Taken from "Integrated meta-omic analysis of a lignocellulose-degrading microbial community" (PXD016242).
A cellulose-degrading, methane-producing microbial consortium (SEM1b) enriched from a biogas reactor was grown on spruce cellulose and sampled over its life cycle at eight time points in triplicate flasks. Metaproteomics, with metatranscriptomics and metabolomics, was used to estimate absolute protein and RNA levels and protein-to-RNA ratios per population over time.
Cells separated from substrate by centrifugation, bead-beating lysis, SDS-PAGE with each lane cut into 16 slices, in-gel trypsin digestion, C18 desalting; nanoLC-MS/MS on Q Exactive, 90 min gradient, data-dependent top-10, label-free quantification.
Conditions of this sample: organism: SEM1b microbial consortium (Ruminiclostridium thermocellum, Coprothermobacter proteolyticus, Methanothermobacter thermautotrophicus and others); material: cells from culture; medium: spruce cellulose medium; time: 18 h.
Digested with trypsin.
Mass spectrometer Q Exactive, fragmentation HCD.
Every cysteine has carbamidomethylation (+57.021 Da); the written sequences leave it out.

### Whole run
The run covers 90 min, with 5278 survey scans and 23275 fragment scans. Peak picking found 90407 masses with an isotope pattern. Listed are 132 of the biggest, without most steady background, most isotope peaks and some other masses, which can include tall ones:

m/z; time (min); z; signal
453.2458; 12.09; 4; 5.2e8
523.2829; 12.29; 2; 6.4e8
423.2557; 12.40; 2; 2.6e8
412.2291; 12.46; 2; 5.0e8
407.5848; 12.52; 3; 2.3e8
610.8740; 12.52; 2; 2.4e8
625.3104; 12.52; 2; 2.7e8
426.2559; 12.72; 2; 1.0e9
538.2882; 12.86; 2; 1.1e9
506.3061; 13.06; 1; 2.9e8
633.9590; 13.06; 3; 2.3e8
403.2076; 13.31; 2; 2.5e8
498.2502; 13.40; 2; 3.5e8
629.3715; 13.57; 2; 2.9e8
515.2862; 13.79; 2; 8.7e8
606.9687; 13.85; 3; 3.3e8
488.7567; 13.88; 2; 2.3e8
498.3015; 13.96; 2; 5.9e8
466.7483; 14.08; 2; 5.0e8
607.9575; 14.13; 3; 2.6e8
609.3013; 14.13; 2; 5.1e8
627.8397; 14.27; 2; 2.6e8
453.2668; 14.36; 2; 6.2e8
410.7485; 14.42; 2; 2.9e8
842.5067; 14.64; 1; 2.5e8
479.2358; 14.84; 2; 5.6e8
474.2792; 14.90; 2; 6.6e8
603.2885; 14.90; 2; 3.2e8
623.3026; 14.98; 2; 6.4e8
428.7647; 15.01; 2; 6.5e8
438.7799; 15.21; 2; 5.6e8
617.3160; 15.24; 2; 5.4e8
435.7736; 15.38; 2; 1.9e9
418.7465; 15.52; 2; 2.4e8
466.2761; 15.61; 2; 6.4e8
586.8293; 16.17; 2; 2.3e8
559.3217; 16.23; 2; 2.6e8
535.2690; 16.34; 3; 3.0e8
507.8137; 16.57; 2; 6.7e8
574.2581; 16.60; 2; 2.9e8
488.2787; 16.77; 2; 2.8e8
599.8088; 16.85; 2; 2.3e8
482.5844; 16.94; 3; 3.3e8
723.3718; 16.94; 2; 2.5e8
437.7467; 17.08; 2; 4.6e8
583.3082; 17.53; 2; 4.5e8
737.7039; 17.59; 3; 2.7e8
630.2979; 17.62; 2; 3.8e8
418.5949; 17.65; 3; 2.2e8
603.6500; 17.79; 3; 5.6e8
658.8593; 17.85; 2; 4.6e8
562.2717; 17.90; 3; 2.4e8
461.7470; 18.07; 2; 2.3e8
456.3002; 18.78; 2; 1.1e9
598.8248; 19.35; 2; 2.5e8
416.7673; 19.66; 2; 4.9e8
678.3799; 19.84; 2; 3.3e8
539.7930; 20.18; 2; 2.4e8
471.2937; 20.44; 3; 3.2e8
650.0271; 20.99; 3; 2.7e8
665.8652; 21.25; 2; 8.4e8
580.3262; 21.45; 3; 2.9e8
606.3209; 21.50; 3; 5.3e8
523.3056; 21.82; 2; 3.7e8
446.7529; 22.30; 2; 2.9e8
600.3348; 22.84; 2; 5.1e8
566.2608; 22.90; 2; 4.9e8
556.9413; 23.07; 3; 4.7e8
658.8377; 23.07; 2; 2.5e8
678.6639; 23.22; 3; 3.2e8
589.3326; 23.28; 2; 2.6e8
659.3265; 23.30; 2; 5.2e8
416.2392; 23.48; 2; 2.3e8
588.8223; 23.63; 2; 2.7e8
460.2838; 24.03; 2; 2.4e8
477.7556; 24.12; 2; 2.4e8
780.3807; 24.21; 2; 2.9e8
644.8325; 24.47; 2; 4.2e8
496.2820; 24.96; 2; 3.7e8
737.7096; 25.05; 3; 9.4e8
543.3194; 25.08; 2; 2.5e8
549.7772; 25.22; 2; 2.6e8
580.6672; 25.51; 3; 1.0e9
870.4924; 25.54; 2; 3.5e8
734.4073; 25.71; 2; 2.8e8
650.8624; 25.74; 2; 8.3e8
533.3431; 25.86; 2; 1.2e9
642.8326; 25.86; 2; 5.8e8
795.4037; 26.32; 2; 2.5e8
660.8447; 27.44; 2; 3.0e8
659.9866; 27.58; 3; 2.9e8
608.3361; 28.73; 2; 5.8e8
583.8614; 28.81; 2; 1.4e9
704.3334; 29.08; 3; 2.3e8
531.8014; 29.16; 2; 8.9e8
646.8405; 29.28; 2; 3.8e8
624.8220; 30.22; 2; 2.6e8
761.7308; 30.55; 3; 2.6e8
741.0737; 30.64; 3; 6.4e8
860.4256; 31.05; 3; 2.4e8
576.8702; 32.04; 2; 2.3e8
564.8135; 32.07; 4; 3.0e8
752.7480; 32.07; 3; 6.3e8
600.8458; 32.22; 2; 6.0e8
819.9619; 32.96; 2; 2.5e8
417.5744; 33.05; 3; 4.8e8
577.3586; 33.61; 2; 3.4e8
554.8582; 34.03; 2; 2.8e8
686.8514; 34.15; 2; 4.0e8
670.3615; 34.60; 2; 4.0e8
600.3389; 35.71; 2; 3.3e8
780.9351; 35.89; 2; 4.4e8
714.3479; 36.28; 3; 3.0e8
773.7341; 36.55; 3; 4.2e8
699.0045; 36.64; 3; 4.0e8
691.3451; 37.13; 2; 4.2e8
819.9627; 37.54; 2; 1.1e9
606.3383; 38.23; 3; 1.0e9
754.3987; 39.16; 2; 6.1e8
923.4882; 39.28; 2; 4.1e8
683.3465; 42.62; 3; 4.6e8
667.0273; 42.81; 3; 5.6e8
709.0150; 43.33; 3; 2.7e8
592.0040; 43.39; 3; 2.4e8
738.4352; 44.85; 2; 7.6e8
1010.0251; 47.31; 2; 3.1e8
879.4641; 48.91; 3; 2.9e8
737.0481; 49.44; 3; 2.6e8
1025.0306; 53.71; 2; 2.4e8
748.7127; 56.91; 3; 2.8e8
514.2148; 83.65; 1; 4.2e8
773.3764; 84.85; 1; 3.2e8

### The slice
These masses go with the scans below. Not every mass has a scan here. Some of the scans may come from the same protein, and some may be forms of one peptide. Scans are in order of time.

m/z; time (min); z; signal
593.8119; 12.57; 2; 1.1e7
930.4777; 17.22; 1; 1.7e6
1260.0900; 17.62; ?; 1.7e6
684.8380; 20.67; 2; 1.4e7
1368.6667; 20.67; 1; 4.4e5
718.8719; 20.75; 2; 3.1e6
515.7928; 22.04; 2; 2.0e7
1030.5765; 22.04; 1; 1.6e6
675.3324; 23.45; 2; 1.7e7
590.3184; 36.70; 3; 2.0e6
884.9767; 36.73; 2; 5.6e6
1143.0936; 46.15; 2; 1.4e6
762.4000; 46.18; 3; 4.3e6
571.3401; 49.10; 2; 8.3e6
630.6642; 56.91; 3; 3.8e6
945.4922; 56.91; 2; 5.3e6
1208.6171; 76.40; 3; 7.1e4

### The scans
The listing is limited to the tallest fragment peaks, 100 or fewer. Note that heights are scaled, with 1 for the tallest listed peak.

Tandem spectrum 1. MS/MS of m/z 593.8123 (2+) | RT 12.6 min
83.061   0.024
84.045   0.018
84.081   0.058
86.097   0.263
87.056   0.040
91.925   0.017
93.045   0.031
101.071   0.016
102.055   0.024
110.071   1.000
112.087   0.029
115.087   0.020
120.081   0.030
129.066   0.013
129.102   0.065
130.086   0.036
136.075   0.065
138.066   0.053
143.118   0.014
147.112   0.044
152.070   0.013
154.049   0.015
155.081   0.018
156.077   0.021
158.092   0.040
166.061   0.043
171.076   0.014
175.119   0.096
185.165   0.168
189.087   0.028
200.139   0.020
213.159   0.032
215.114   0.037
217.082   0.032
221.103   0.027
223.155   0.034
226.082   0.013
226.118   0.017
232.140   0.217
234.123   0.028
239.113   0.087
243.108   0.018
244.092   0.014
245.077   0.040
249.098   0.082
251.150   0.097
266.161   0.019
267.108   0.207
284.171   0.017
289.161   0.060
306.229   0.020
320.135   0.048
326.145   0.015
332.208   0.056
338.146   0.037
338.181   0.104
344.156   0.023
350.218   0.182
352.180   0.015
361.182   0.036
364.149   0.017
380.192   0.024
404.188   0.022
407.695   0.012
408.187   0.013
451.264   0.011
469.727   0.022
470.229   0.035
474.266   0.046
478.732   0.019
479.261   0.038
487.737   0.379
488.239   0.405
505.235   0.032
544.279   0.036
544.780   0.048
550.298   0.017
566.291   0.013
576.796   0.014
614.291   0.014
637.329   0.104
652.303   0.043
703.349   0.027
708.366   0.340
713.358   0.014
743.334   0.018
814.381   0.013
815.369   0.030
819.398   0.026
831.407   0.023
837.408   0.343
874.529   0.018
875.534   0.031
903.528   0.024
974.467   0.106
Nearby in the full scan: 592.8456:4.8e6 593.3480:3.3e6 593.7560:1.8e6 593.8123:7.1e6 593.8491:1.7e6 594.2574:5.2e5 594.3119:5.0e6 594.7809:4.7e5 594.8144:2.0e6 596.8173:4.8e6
Fragment ions:
mz,ion
175.119,y_1 +R
232.140,y_2 +G
361.182,y_3 +E
474.266,y_4 +L
637.329,y_5 +Y
708.366,y_6 +A
837.408,y_7 +E
974.467,y_8 +H
487.737,y_8++
544.279,y_9++ +L
213.159,b_2 +VL
350.218,b_3 +H
479.261,b_4 +E
550.298,b_5 +A
713.358,b_6 +Y
158.092,y_1-NH3
215.114,y_2-NH3
344.156,y_3-NH3
819.398,y_7-H2O
478.732,y_8-H2O++
332.208,b_3-H2O
185.165,a_2
451.264,a_4
223.155,int(LH-CO)
239.113,int(HE-CO)
249.098,int(HE-H2O)
251.150,int(LH)
267.108,int(HE)
320.135,int(HEA-H2O)
338.146,int(HEA)
364.149,int(EAY)
380.192,int(LHE)
84.045,E-H2O immonium
86.097,L/I immonium
102.055,E immonium
110.071,H immonium
112.087,R-NH3 immonium
136.075,Y immonium
488.239,y_8++ isotope
544.780,y_9++ isotope
Best candidate: VLHEAYLEGR (almost certain, 99%)
Protein: Adenylosuccinate synthetase (purA, B5Y8A7, Coprothermobacter proteolyticus)

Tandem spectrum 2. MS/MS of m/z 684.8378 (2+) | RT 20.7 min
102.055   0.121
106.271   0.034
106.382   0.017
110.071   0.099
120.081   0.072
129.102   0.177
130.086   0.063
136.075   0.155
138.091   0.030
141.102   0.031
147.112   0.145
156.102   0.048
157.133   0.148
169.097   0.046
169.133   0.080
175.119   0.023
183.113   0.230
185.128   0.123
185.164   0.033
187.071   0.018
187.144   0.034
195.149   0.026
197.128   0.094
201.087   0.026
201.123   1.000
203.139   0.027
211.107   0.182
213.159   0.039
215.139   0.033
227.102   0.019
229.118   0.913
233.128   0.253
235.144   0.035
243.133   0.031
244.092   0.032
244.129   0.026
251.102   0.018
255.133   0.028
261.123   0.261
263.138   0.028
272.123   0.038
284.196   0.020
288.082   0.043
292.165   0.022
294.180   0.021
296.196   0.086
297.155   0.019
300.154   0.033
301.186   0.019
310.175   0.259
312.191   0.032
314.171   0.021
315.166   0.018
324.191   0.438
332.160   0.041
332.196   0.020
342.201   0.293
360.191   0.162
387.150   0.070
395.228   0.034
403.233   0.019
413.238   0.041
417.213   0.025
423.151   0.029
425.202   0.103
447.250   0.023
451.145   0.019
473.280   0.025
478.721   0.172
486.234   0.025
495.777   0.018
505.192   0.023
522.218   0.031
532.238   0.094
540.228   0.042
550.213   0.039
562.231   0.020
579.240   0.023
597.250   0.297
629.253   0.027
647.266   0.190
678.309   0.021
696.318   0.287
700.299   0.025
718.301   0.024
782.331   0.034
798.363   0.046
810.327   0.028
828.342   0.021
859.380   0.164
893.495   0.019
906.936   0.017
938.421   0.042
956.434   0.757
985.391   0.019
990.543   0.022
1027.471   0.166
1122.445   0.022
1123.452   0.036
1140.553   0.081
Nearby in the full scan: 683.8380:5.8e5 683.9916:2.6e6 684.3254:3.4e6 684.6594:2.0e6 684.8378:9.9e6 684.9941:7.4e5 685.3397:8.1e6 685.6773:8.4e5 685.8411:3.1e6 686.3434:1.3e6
Fragment ions:
mz,ion
147.112,y_1 +K
310.175,y_2 +Y
425.202,y_3 +D
540.228,y_4 +D
597.250,y_5 +G
696.318,y_6 +V
859.380,y_7 +Y
956.434,y_8 +P
478.721,y_8++
1027.471,y_9 +A
1140.553,y_10 +L
229.118,b_2 +EV
342.201,b_3 +L
413.238,b_4 +A
129.102,y_1-H2O
130.086,y_1-NH3
292.165,y_2-H2O
522.218,y_4-H2O
579.240,y_5-H2O
678.309,y_6-H2O
938.421,y_8-H2O
211.107,b_2-H2O
324.191,b_3-H2O
395.228,b_4-H2O
102.055,a_1
201.123,a_2
141.102,int(AP-CO)
157.133,int(LA-CO)
169.097,int(AP)
185.128,int(LA)
185.164,int(VL-CO)
213.159,int(VL)
233.128,int(PY-CO)
235.144,int(YV-CO)
261.123,int(PY)
263.138,int(YV)
272.123,int(VGD)
284.196,int(VLA)
288.082,int(GDD)
332.160,int(APY)
360.191,int(PYV)
387.150,int(VGDD)
417.213,int(PYVG)
451.145,int(GDDY)
532.238,int(PYVGD)
647.266,int(PYVGDD)
136.075,Y immonium
Best candidate: EVLAPYVGDDYK (almost certain, 99%)
Protein: Adenylosuccinate synthetase (purA, B5Y8A7, Coprothermobacter proteolyticus)

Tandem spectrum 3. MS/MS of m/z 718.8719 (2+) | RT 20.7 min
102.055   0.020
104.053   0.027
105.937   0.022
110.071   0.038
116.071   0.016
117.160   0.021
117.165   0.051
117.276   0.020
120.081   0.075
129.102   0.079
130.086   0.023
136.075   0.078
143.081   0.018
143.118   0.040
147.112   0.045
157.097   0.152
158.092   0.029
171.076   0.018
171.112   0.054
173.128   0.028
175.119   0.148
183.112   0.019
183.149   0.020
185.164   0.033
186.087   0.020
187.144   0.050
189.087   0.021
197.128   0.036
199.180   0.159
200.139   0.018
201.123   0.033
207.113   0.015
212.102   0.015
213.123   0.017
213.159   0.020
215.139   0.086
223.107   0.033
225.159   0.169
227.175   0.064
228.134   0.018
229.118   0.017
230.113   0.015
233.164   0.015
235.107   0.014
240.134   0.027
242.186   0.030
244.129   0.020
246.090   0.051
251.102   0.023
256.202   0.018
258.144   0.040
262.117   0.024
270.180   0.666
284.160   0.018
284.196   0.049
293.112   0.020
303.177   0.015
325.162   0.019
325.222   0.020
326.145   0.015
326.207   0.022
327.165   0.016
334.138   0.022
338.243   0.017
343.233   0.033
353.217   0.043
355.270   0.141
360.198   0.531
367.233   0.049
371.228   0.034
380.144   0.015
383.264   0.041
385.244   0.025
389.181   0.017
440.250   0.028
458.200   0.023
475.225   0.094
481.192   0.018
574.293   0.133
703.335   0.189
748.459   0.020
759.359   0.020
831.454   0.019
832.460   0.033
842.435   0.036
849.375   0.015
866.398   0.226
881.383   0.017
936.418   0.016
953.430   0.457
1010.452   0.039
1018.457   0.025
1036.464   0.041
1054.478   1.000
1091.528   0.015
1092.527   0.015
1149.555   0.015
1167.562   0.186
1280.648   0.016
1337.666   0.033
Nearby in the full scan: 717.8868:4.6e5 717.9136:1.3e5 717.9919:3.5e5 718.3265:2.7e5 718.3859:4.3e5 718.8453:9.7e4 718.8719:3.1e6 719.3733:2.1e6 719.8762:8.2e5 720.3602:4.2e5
Fragment ions:
mz,ion
175.119,y_1 +R
303.177,y_2 +Q
360.198,y_3 +G
475.225,y_4 +D
574.293,y_5 +V
703.335,y_6 +E
866.398,y_7 +Y
953.430,y_8 +S
1054.478,y_9 +T
1167.562,y_10 +I
1280.648,y_11 +L
1337.666,y_12 +G
157.097,b_2 +VG
270.180,b_3 +L
383.264,b_4 +I
158.092,y_1-NH3
458.200,y_4-NH3
849.375,y_7-NH3
1036.464,y_9-H2O
1149.555,y_10-H2O
129.102,a_2
242.186,a_3
355.270,a_4
143.118,int(GL-CO)
171.076,int(TS-H2O)
171.112,int(GL)
186.087,int(GQ)
187.144,int(IT-CO)
189.087,int(TS)
197.128,int(IT-H2O)
199.180,int(LI-CO)
201.123,int(EV-CO)
215.139,int(IT)
223.107,int(SY-CO)
227.175,int(LI)
229.118,int(EV)
251.102,int(SY)
284.196,int(GLI)
293.112,int(YE)
380.144,int(SYE)
385.244,int(GLIT)
481.192,int(TSYE)
102.055,E immonium
136.075,Y immonium
Best candidate: VGLITSYEVDGQR (almost certain, 99%)
Protein: Adenylosuccinate synthetase (purA, B5Y8A7, Coprothermobacter proteolyticus)

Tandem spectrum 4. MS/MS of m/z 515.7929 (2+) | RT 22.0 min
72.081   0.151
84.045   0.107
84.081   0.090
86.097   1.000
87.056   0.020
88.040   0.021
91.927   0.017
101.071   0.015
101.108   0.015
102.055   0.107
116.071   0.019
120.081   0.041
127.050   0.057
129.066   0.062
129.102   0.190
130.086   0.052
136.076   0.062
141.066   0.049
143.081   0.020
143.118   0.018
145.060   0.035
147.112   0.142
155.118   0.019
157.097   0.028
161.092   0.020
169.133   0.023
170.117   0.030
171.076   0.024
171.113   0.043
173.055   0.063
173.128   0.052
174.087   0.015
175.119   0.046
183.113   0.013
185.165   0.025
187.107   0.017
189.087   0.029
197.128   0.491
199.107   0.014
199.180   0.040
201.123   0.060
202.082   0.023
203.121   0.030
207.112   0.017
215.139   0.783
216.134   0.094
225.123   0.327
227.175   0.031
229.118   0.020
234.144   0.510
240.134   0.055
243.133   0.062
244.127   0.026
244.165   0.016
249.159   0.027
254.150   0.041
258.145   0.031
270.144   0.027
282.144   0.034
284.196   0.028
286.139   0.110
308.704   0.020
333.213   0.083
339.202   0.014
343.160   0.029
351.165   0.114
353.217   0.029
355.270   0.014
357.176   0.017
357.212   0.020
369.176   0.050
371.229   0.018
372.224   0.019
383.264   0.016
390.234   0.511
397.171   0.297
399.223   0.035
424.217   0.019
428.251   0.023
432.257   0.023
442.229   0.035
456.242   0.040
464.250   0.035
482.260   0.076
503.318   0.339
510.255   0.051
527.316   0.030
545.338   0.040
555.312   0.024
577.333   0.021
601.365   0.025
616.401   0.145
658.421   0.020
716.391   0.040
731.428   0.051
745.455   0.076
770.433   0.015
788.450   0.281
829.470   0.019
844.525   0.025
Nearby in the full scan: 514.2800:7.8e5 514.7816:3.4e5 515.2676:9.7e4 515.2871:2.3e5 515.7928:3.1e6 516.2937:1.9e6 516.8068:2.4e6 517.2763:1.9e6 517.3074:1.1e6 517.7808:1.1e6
Fragment ions:
mz,ion
147.112,y_1 +K
234.144,y_2 +S
333.213,y_3 +V
390.234,y_4 +G
503.318,y_5 +I
616.401,y_6 +I
308.704,y_6++
731.428,y_7 +D
788.450,y_8 +G
243.133,b_2 +EL
129.102,y_1-H2O
130.086,y_1-NH3
216.134,y_2-H2O
372.224,y_4-H2O
357.212,y_7-H2O++
770.433,y_8-H2O
225.123,b_2-H2O
282.144,b_3-H2O
397.171,b_4-H2O
510.255,b_5-H2O
102.055,a_1
215.139,a_2
143.118,int(LG-CO)
145.060,int(GD-CO)
157.097,int(GV)
171.113,int(LG)
173.055,int(GD)
187.107,int(VS)
199.180,int(II-CO)
201.123,int(DI-CO)
227.175,int(II)
229.118,int(DI)
244.127,int(GVS)
284.196,int(IIG)
286.139,int(LGD)
383.264,int(IIGV)
399.223,int(LGDI)
72.081,V immonium
84.045,E-H2O immonium
84.081,K-NH3 immonium
86.097,L/I immonium
88.040,D immonium
101.108,K immonium
Best candidate: ELGDIIGVSK (almost certain, 99%)
Protein: Adenylosuccinate synthetase (purA, B5Y8A7, Coprothermobacter proteolyticus)

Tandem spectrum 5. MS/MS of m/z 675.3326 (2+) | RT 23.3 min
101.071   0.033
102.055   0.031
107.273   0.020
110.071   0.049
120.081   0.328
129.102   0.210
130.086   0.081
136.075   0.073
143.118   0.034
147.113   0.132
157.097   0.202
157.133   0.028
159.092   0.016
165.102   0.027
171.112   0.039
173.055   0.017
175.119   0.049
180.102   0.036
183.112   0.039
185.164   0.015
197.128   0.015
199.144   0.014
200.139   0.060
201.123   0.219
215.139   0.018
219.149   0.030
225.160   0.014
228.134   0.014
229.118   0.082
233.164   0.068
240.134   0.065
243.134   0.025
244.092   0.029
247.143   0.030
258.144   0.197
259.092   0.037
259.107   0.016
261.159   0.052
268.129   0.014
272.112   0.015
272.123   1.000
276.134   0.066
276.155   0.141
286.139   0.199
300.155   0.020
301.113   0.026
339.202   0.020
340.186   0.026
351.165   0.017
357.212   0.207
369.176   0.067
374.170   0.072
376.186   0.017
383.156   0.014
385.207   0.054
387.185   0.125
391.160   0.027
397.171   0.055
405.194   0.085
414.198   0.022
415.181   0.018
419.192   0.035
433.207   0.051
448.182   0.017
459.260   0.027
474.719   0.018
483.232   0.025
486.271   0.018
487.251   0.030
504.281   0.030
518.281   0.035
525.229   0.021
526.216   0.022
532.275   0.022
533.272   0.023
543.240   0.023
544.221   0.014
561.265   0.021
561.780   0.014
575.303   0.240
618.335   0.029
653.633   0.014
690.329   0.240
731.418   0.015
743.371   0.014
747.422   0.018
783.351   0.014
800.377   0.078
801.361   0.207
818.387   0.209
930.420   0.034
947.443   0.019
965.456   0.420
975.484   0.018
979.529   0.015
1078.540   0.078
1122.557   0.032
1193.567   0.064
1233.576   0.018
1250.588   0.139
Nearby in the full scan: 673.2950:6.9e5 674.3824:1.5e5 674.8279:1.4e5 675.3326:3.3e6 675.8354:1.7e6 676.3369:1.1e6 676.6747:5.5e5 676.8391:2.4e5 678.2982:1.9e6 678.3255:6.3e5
Fragment ions:
mz,ion
147.113,y_1 +K
276.155,y_2 +E
405.194,y_3 +E
518.281,y_4 +L
575.303,y_5 +G
690.329,y_6 +D
818.387,y_7 +Q
965.456,y_8 +F
483.232,y_8++
1078.540,y_9 +L
1193.567,y_10 +D
1250.588,y_11 +G
157.097,b_2 +VG
272.123,b_3 +D
385.207,b_4 +L
532.275,b_5 +F
130.086,y_1-NH3
258.144,y_2-H2O
387.185,y_3-H2O
800.377,y_7-H2O
801.361,y_7-NH3
947.443,y_8-H2O
474.719,y_8-NH3++
129.102,a_2
357.212,a_4
504.281,a_5
143.118,int(GL-CO)
171.112,int(GL)
173.055,int(GD)
201.123,int(DL-CO)
215.139,int(LE-CO)
229.118,int(DL)
233.164,int(LF-CO)
243.134,int(LE)
244.092,int(QD)
259.092,int(EE)
261.159,int(LF)
276.134,int(FQ)
286.139,int(GDL)
300.155,int(GLE)
301.113,int(QDG)
376.186,int(DLF)
391.160,int(FQD)
414.198,int(QDGL)
415.181,int(DGLE)
433.207,int(GDLF)
448.182,int(FQDG)
101.071,Q immonium
102.055,E immonium
120.081,F immonium
Best candidate: VGDLFQDGLEEK (almost certain, 99%)
Protein: Adenylosuccinate synthetase (purA, B5Y8A7, Coprothermobacter proteolyticus)

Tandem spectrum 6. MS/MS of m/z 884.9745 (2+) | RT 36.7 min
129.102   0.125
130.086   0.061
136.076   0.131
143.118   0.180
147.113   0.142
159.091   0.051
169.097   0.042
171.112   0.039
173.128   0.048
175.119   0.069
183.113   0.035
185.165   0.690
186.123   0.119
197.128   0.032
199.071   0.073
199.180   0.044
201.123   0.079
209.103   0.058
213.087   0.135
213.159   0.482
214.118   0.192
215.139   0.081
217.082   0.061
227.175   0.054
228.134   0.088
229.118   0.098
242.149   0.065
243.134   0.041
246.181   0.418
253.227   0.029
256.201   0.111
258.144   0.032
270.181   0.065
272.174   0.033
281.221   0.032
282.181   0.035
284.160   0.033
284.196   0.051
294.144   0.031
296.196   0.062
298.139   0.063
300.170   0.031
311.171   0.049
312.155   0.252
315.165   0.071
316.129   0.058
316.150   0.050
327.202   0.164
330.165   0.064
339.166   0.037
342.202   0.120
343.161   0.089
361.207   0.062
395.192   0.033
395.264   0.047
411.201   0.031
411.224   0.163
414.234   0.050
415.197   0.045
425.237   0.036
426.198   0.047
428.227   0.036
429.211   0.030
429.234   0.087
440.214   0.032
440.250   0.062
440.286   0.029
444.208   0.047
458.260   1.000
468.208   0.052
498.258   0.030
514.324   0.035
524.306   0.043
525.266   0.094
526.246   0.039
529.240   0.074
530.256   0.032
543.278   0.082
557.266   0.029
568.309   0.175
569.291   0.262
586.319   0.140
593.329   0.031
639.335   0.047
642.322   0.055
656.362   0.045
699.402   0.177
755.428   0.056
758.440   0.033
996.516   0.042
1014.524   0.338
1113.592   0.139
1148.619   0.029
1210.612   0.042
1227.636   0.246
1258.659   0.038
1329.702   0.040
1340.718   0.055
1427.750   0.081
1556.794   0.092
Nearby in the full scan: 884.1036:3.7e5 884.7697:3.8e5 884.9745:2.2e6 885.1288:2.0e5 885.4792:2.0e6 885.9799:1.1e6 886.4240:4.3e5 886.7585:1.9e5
Fragment ions:
mz,ion
147.113,y_1 +K
246.181,y_2 +V
361.207,y_3 +D
458.260,y_4 +P
586.319,y_5 +Q
699.402,y_6 +I
1014.524,y_8 +EW
1113.592,y_9 +V
1227.636,y_10 +N
1340.718,y_11 +L
1427.750,y_12 +S
1556.794,y_13 +E
213.159,b_2 +LV
342.202,b_3 +E
429.234,b_4 +S
656.362,b_6 +LN
755.428,b_7 +V
129.102,y_1-H2O
130.086,y_1-NH3
440.250,y_4-H2O
568.309,y_5-H2O
569.291,y_5-NH3
996.516,y_8-H2O
1210.612,y_10-NH3
411.224,b_4-H2O
524.306,b_5-H2O
639.335,b_6-NH3
185.165,a_2
173.128,int(SL-CO)
183.113,int(SL-H2O)
199.071,int(ES-H2O)
201.123,int(SL)
213.087,int(PD)
217.082,int(ES)
228.134,int(LN)
229.118,int(VE)
242.149,int(IQ)
272.174,int(WI-CO)
298.139,int(VES-H2O)
300.170,int(WI)
312.155,int(PDV)
315.165,int(SLN)
316.129,int(EW)
316.150,int(VES)
330.165,int(ESL)
343.161,int(NVE)
411.201,int(EWI-H2O)
414.234,int(SLNV)
415.197,int(VEW)
428.227,int(WIQ)
429.211,int(EWI)
440.214,int(QPDV)
444.208,int(ESLN)
529.240,int(NVEW)
159.091,W immonium
Best candidate: LVESLNVEWIQPDVK (almost certain, 99%)
Protein: Adenylosuccinate synthetase (purA, B5Y8A7, Coprothermobacter proteolyticus)
Probably co-isolated: NVLLASADQVAIDAVAAK [z=2] - b_2 214.118, b_3 327.202, b_4 440.286, y_8 758.440, y_13 1258.659, y_14 1329.702

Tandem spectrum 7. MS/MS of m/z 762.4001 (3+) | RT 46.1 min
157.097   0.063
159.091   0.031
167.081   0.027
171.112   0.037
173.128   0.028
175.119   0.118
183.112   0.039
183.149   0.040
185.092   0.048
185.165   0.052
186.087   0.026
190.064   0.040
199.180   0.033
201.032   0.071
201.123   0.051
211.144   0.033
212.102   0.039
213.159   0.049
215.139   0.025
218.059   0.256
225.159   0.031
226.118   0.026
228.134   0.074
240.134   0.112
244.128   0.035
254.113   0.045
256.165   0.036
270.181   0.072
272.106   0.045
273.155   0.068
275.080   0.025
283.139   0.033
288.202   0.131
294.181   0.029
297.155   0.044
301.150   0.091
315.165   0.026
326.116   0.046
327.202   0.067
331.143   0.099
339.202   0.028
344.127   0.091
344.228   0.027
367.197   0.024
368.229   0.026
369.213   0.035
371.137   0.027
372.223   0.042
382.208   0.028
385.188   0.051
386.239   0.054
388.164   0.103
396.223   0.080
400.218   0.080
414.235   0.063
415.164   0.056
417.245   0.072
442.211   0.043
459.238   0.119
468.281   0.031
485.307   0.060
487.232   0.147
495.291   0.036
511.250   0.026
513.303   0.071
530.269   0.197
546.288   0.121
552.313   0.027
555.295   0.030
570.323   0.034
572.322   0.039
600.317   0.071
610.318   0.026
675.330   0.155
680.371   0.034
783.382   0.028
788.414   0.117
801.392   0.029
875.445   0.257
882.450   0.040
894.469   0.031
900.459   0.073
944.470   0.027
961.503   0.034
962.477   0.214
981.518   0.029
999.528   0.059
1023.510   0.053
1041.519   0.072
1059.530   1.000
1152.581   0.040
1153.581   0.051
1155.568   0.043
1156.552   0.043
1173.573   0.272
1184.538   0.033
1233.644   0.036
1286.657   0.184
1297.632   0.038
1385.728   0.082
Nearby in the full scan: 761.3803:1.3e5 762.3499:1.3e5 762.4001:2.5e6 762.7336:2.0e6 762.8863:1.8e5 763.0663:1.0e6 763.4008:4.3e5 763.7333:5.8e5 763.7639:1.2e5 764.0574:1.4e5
Fragment ions:
mz,ion
175.119,y_1 +R
288.202,y_2 +L
417.245,y_3 +E
546.288,y_4 +E
675.330,y_5 +E
788.414,y_6 +L
875.445,y_7 +S
962.477,y_8 +S
1059.530,y_9 +P
530.269,y_9++
1173.573,y_10 +N
1286.657,y_11 +L
1385.728,y_12 +V
218.059,b_2 +GC
331.143,b_3 +L
388.164,b_4 +G
487.232,b_5 +V
600.317,b_6 +I
801.392,b_9 +GSG
900.459,b_10 +V
999.528,b_11 +V
400.218,y_3-NH3
944.470,y_8-H2O
1041.519,y_9-H2O
1155.568,y_10-H2O
1156.552,y_10-NH3
783.382,b_9-H2O
882.450,b_10-H2O
981.518,b_11-H2O
190.064,a_2
459.238,a_5
572.322,a_6
157.097,int(GV)
167.081,int(PS-H2O)
171.112,int(LG)
173.128,int(SL-CO)
183.112,int(SL-H2O)
185.092,int(PS)
185.165,int(VI-CO)
201.123,int(SL)
212.102,int(NP)
213.159,int(VI)
226.118,int(SGV-H2O)
228.134,int(LN)
244.128,int(SGV)
256.165,int(GVV)
270.181,int(LGV)
301.150,int(GSGV)
315.165,int(IGSG)
327.202,int(VLN)
Best candidate: GCLGVIGSGVVLNPSSLEEELR (almost certain, 99%)
Protein: Adenylosuccinate synthetase (purA, B5Y8A7, Coprothermobacter proteolyticus)

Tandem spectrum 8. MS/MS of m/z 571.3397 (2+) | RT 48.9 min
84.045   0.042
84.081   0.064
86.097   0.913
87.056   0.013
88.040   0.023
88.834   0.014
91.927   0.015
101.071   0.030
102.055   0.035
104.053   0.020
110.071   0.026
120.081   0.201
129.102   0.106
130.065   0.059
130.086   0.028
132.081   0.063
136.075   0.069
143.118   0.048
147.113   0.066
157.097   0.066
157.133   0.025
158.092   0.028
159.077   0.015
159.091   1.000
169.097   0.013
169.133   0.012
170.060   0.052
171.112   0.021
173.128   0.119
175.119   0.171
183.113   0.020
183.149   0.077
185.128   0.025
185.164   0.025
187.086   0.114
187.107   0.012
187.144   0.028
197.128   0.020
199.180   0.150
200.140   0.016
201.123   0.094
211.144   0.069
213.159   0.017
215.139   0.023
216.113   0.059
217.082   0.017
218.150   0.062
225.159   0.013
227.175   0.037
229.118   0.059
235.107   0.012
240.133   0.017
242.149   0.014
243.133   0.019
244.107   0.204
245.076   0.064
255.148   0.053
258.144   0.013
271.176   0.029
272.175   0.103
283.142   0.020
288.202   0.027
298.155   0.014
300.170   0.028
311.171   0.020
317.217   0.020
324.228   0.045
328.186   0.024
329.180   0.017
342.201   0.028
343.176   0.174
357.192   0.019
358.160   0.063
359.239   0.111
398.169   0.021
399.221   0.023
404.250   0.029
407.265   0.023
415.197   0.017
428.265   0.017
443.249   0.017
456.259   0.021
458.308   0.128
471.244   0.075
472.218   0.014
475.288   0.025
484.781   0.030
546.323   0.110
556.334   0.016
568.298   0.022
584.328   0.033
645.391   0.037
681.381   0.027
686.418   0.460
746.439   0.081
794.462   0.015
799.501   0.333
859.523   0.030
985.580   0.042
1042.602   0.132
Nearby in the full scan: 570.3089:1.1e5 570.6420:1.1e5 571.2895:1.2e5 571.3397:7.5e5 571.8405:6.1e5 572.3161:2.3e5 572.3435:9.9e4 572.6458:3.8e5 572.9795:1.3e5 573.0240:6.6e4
Fragment ions:
mz,ion
175.119,y_1 +R
288.202,y_2 +L
359.239,y_3 +A
458.308,y_4 +V
686.418,y_6 +DL
799.501,y_7 +L
985.580,y_8 +W
1042.602,y_9 +G
157.097,b_2 +VG
343.176,b_3 +W
456.259,b_4 +L
158.092,y_1-NH3
271.176,y_2-NH3
484.781,y_8-NH3++
129.102,a_2
428.265,a_4
143.118,int(VA-CO)
157.133,int(AL-CO)
171.112,int(VA)
185.128,int(AL)
185.164,int(LV-CO)
201.123,int(LD-CO)
213.159,int(LV)
216.113,int(GW-CO)
229.118,int(LD)
244.107,int(GW)
272.175,int(WL-CO)
300.170,int(WL)
328.186,int(DLV)
342.201,int(LDL)
357.192,int(GWL)
399.221,int(DLVA)
415.197,int(WLD)
472.218,int(GWLD)
86.097,L/I immonium
88.040,D immonium
159.091,W immonium
Best candidate: VGWLDLVALR (almost certain, 99%)
Protein: Adenylosuccinate synthetase (purA, B5Y8A7, Coprothermobacter proteolyticus)

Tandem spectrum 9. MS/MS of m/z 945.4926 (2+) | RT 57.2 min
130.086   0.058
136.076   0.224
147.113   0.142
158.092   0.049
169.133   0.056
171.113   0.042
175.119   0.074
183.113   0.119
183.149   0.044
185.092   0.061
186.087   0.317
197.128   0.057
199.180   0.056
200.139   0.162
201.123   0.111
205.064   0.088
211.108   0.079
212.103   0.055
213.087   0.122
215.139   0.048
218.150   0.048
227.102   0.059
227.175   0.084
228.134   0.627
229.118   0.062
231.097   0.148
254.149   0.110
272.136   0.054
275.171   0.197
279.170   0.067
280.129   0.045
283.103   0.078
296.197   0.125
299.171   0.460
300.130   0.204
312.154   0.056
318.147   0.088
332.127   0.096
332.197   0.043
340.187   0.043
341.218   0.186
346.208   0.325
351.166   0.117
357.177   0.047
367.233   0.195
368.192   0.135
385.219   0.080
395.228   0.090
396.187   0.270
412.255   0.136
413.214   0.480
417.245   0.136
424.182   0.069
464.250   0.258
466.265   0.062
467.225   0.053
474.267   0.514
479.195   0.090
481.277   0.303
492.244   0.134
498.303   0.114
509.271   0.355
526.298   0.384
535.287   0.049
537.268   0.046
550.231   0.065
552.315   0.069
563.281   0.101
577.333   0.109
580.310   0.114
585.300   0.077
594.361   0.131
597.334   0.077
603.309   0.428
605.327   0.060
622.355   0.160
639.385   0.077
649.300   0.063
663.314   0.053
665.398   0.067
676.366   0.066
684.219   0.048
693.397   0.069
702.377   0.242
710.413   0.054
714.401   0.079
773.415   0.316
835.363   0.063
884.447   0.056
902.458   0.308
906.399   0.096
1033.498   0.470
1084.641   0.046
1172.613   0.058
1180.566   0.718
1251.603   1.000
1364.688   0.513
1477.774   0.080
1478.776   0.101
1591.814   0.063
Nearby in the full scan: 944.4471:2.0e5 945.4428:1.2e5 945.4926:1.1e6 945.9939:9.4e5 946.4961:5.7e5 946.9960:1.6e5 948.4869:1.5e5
Fragment ions:
mz,ion
147.113,y_1 +K
218.150,y_2 +A
275.171,y_3 +G
346.208,y_4 +A
417.245,y_5 +A
474.267,y_6 +G
603.309,y_7 +E
702.377,y_8 +V
773.415,y_9 +A
902.458,y_10 +E
1033.498,y_11 +M
1180.566,y_12 +F
1251.603,y_13 +A
1364.688,y_14 +L
1477.774,y_15 +L
1591.814,y_16 +N
228.134,b_2 +LN
299.171,b_3 +A
413.214,b_4 +N
526.298,b_5 +L
639.385,b_6 +L
710.413,b_7 +A
130.086,y_1-NH3
201.123,y_2-NH3
585.300,y_7-H2O
884.447,y_10-H2O
211.108,b_2-NH3
396.187,b_4-NH3
509.271,b_5-NH3
622.355,b_6-NH3
693.397,b_7-NH3
200.139,a_2
385.219,a_4
498.303,a_5
158.092,int(NA-CO)
171.113,int(AV)
186.087,int(NA)
199.180,int(LL-CO)
227.175,int(LL)
229.118,int(VE)
300.130,int(NAN)
332.127,int(MEA)
332.197,int(LAF)
341.218,int(NLL)
357.177,int(AVEG)
412.255,int(ANLL)
479.195,int(AFME)
1478.776,y_15 isotope
Best candidate: LNANLLAFMEAVEGAAGAK (almost certain, 99%)
Protein: Adenylosuccinate synthetase (purA, B5Y8A7, Coprothermobacter proteolyticus)

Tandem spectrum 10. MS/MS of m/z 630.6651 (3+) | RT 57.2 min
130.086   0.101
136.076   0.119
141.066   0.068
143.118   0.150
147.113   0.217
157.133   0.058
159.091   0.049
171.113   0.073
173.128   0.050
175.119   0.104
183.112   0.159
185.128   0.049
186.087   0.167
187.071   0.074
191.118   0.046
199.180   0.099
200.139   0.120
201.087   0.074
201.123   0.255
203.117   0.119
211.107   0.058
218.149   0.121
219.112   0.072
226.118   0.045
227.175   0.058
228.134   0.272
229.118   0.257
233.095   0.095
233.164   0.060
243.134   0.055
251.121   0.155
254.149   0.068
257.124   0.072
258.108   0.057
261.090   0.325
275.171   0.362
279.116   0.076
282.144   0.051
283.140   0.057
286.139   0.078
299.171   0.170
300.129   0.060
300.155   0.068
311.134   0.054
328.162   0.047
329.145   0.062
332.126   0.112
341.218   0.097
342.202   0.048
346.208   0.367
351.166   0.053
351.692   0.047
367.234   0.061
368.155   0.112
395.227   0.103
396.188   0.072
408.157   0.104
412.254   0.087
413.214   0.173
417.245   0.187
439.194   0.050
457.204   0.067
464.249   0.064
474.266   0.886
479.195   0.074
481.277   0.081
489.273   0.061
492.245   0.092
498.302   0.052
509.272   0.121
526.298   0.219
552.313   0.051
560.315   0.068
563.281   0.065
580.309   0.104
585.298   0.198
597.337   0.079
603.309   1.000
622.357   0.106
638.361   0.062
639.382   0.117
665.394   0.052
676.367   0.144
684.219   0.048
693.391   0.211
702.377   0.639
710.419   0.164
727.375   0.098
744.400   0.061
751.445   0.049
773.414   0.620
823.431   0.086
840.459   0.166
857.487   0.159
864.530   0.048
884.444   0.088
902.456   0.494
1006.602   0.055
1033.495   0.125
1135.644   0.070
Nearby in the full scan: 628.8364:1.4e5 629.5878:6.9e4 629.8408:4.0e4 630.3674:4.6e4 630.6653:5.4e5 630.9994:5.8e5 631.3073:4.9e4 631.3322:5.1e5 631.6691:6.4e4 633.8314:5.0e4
Same neutral mass as scan 9, in a different charge state and at about the same time. Recurring here: that scan's y_4, y_5, y_6, y_7, y_8, y_9, y_10 and y_11.
Fragment ions:
mz,ion
147.113,y_1 +K
218.149,y_2 +A
275.171,y_3 +G
346.208,y_4 +A
417.245,y_5 +A
474.266,y_6 +G
603.309,y_7 +E
702.377,y_8 +V
351.692,y_8++
773.414,y_9 +A
902.456,y_10 +E
1033.495,y_11 +M
228.134,b_2 +LN
299.171,b_3 +A
413.214,b_4 +N
526.298,b_5 +L
639.382,b_6 +L
710.419,b_7 +A
857.487,b_8 +F
130.086,y_1-NH3
201.123,y_2-NH3
585.298,y_7-H2O
884.444,y_10-H2O
211.107,b_2-NH3
282.144,b_3-NH3
396.188,b_4-NH3
509.272,b_5-NH3
622.357,b_6-NH3
693.391,b_7-NH3
840.459,b_8-NH3
200.139,a_2
498.302,a_5
143.118,int(AV-CO)
157.133,int(LA-CO)
171.113,int(AV)
185.128,int(LA)
186.087,int(NA)
187.071,int(EG)
191.118,int(AF-CO)
199.180,int(LL-CO)
201.087,int(EA)
219.112,int(AF)
227.175,int(LL)
229.118,int(VE)
233.095,int(ME-CO)
251.121,int(FM-CO)
257.124,int(GAAG)
258.108,int(EGA)
261.090,int(ME)
279.116,int(FM)
286.139,int(VEG)
300.129,int(NAN)
300.155,int(EAV)
329.145,int(EGAA)
332.126,int(MEA)
341.218,int(NLL)
408.157,int(FME)
412.254,int(ANLL)
479.195,int(AFME)
Best candidate: LNANLLAFMEAVEGAAGAK (almost certain, 99%)
Protein: Adenylosuccinate synthetase (purA, B5Y8A7, Coprothermobacter proteolyticus)

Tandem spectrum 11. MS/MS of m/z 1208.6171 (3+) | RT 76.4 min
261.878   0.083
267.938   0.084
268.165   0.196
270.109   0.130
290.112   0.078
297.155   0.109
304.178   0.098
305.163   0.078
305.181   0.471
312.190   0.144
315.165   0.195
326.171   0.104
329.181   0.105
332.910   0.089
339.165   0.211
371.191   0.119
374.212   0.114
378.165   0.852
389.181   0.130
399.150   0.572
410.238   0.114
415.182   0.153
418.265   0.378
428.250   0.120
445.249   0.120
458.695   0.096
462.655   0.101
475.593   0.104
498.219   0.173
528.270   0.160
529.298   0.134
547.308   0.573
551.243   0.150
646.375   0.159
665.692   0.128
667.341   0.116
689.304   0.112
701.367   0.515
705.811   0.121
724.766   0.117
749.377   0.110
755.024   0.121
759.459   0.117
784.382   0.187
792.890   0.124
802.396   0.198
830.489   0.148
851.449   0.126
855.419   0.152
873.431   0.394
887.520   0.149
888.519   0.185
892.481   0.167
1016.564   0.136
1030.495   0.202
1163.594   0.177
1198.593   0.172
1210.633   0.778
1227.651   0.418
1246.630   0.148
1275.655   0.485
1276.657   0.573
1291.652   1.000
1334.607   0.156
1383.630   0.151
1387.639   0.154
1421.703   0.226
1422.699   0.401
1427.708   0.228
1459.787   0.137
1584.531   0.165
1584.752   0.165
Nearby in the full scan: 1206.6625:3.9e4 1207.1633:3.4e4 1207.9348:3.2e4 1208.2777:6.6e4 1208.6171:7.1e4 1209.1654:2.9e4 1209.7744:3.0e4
Fragment ions: none made
Best candidate: unknown

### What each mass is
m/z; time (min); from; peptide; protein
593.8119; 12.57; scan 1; VLHEAYLEGR; purA
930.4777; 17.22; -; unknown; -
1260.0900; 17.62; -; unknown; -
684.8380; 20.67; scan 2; EVLAPYVGDDYK; purA
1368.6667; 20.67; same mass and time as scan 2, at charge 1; EVLAPYVGDDYK; purA
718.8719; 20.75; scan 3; VGLITSYEVDGQR; purA
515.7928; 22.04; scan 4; ELGDIIGVSK; purA
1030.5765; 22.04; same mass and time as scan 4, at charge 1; ELGDIIGVSK; purA
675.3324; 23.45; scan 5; VGDLFQDGLEEK; purA
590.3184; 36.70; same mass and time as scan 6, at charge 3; LVESLNVEWIQPDVK; purA
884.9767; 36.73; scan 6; LVESLNVEWIQPDVK; purA
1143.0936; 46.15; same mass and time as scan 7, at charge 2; GCLGVIGSGVVLNPSSLEEELR; purA
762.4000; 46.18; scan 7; GCLGVIGSGVVLNPSSLEEELR; purA
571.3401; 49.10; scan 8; VGWLDLVALR; purA
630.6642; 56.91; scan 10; LNANLLAFMEAVEGAAGAK; purA
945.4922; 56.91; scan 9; LNANLLAFMEAVEGAAGAK; purA
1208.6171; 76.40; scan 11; unknown; -

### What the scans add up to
- Scans 1, 2, 3, 4, 5, 6, 7, 8, 9 and 10: 9 peptides of Adenylosuccinate synthetase (purA, B5Y8A7, Coprothermobacter proteolyticus). These scans cover residues 64-85, 143-154, 161-175, 179-200, 242-251, 291-300, 325-337 and 371-389 of its 406 residues.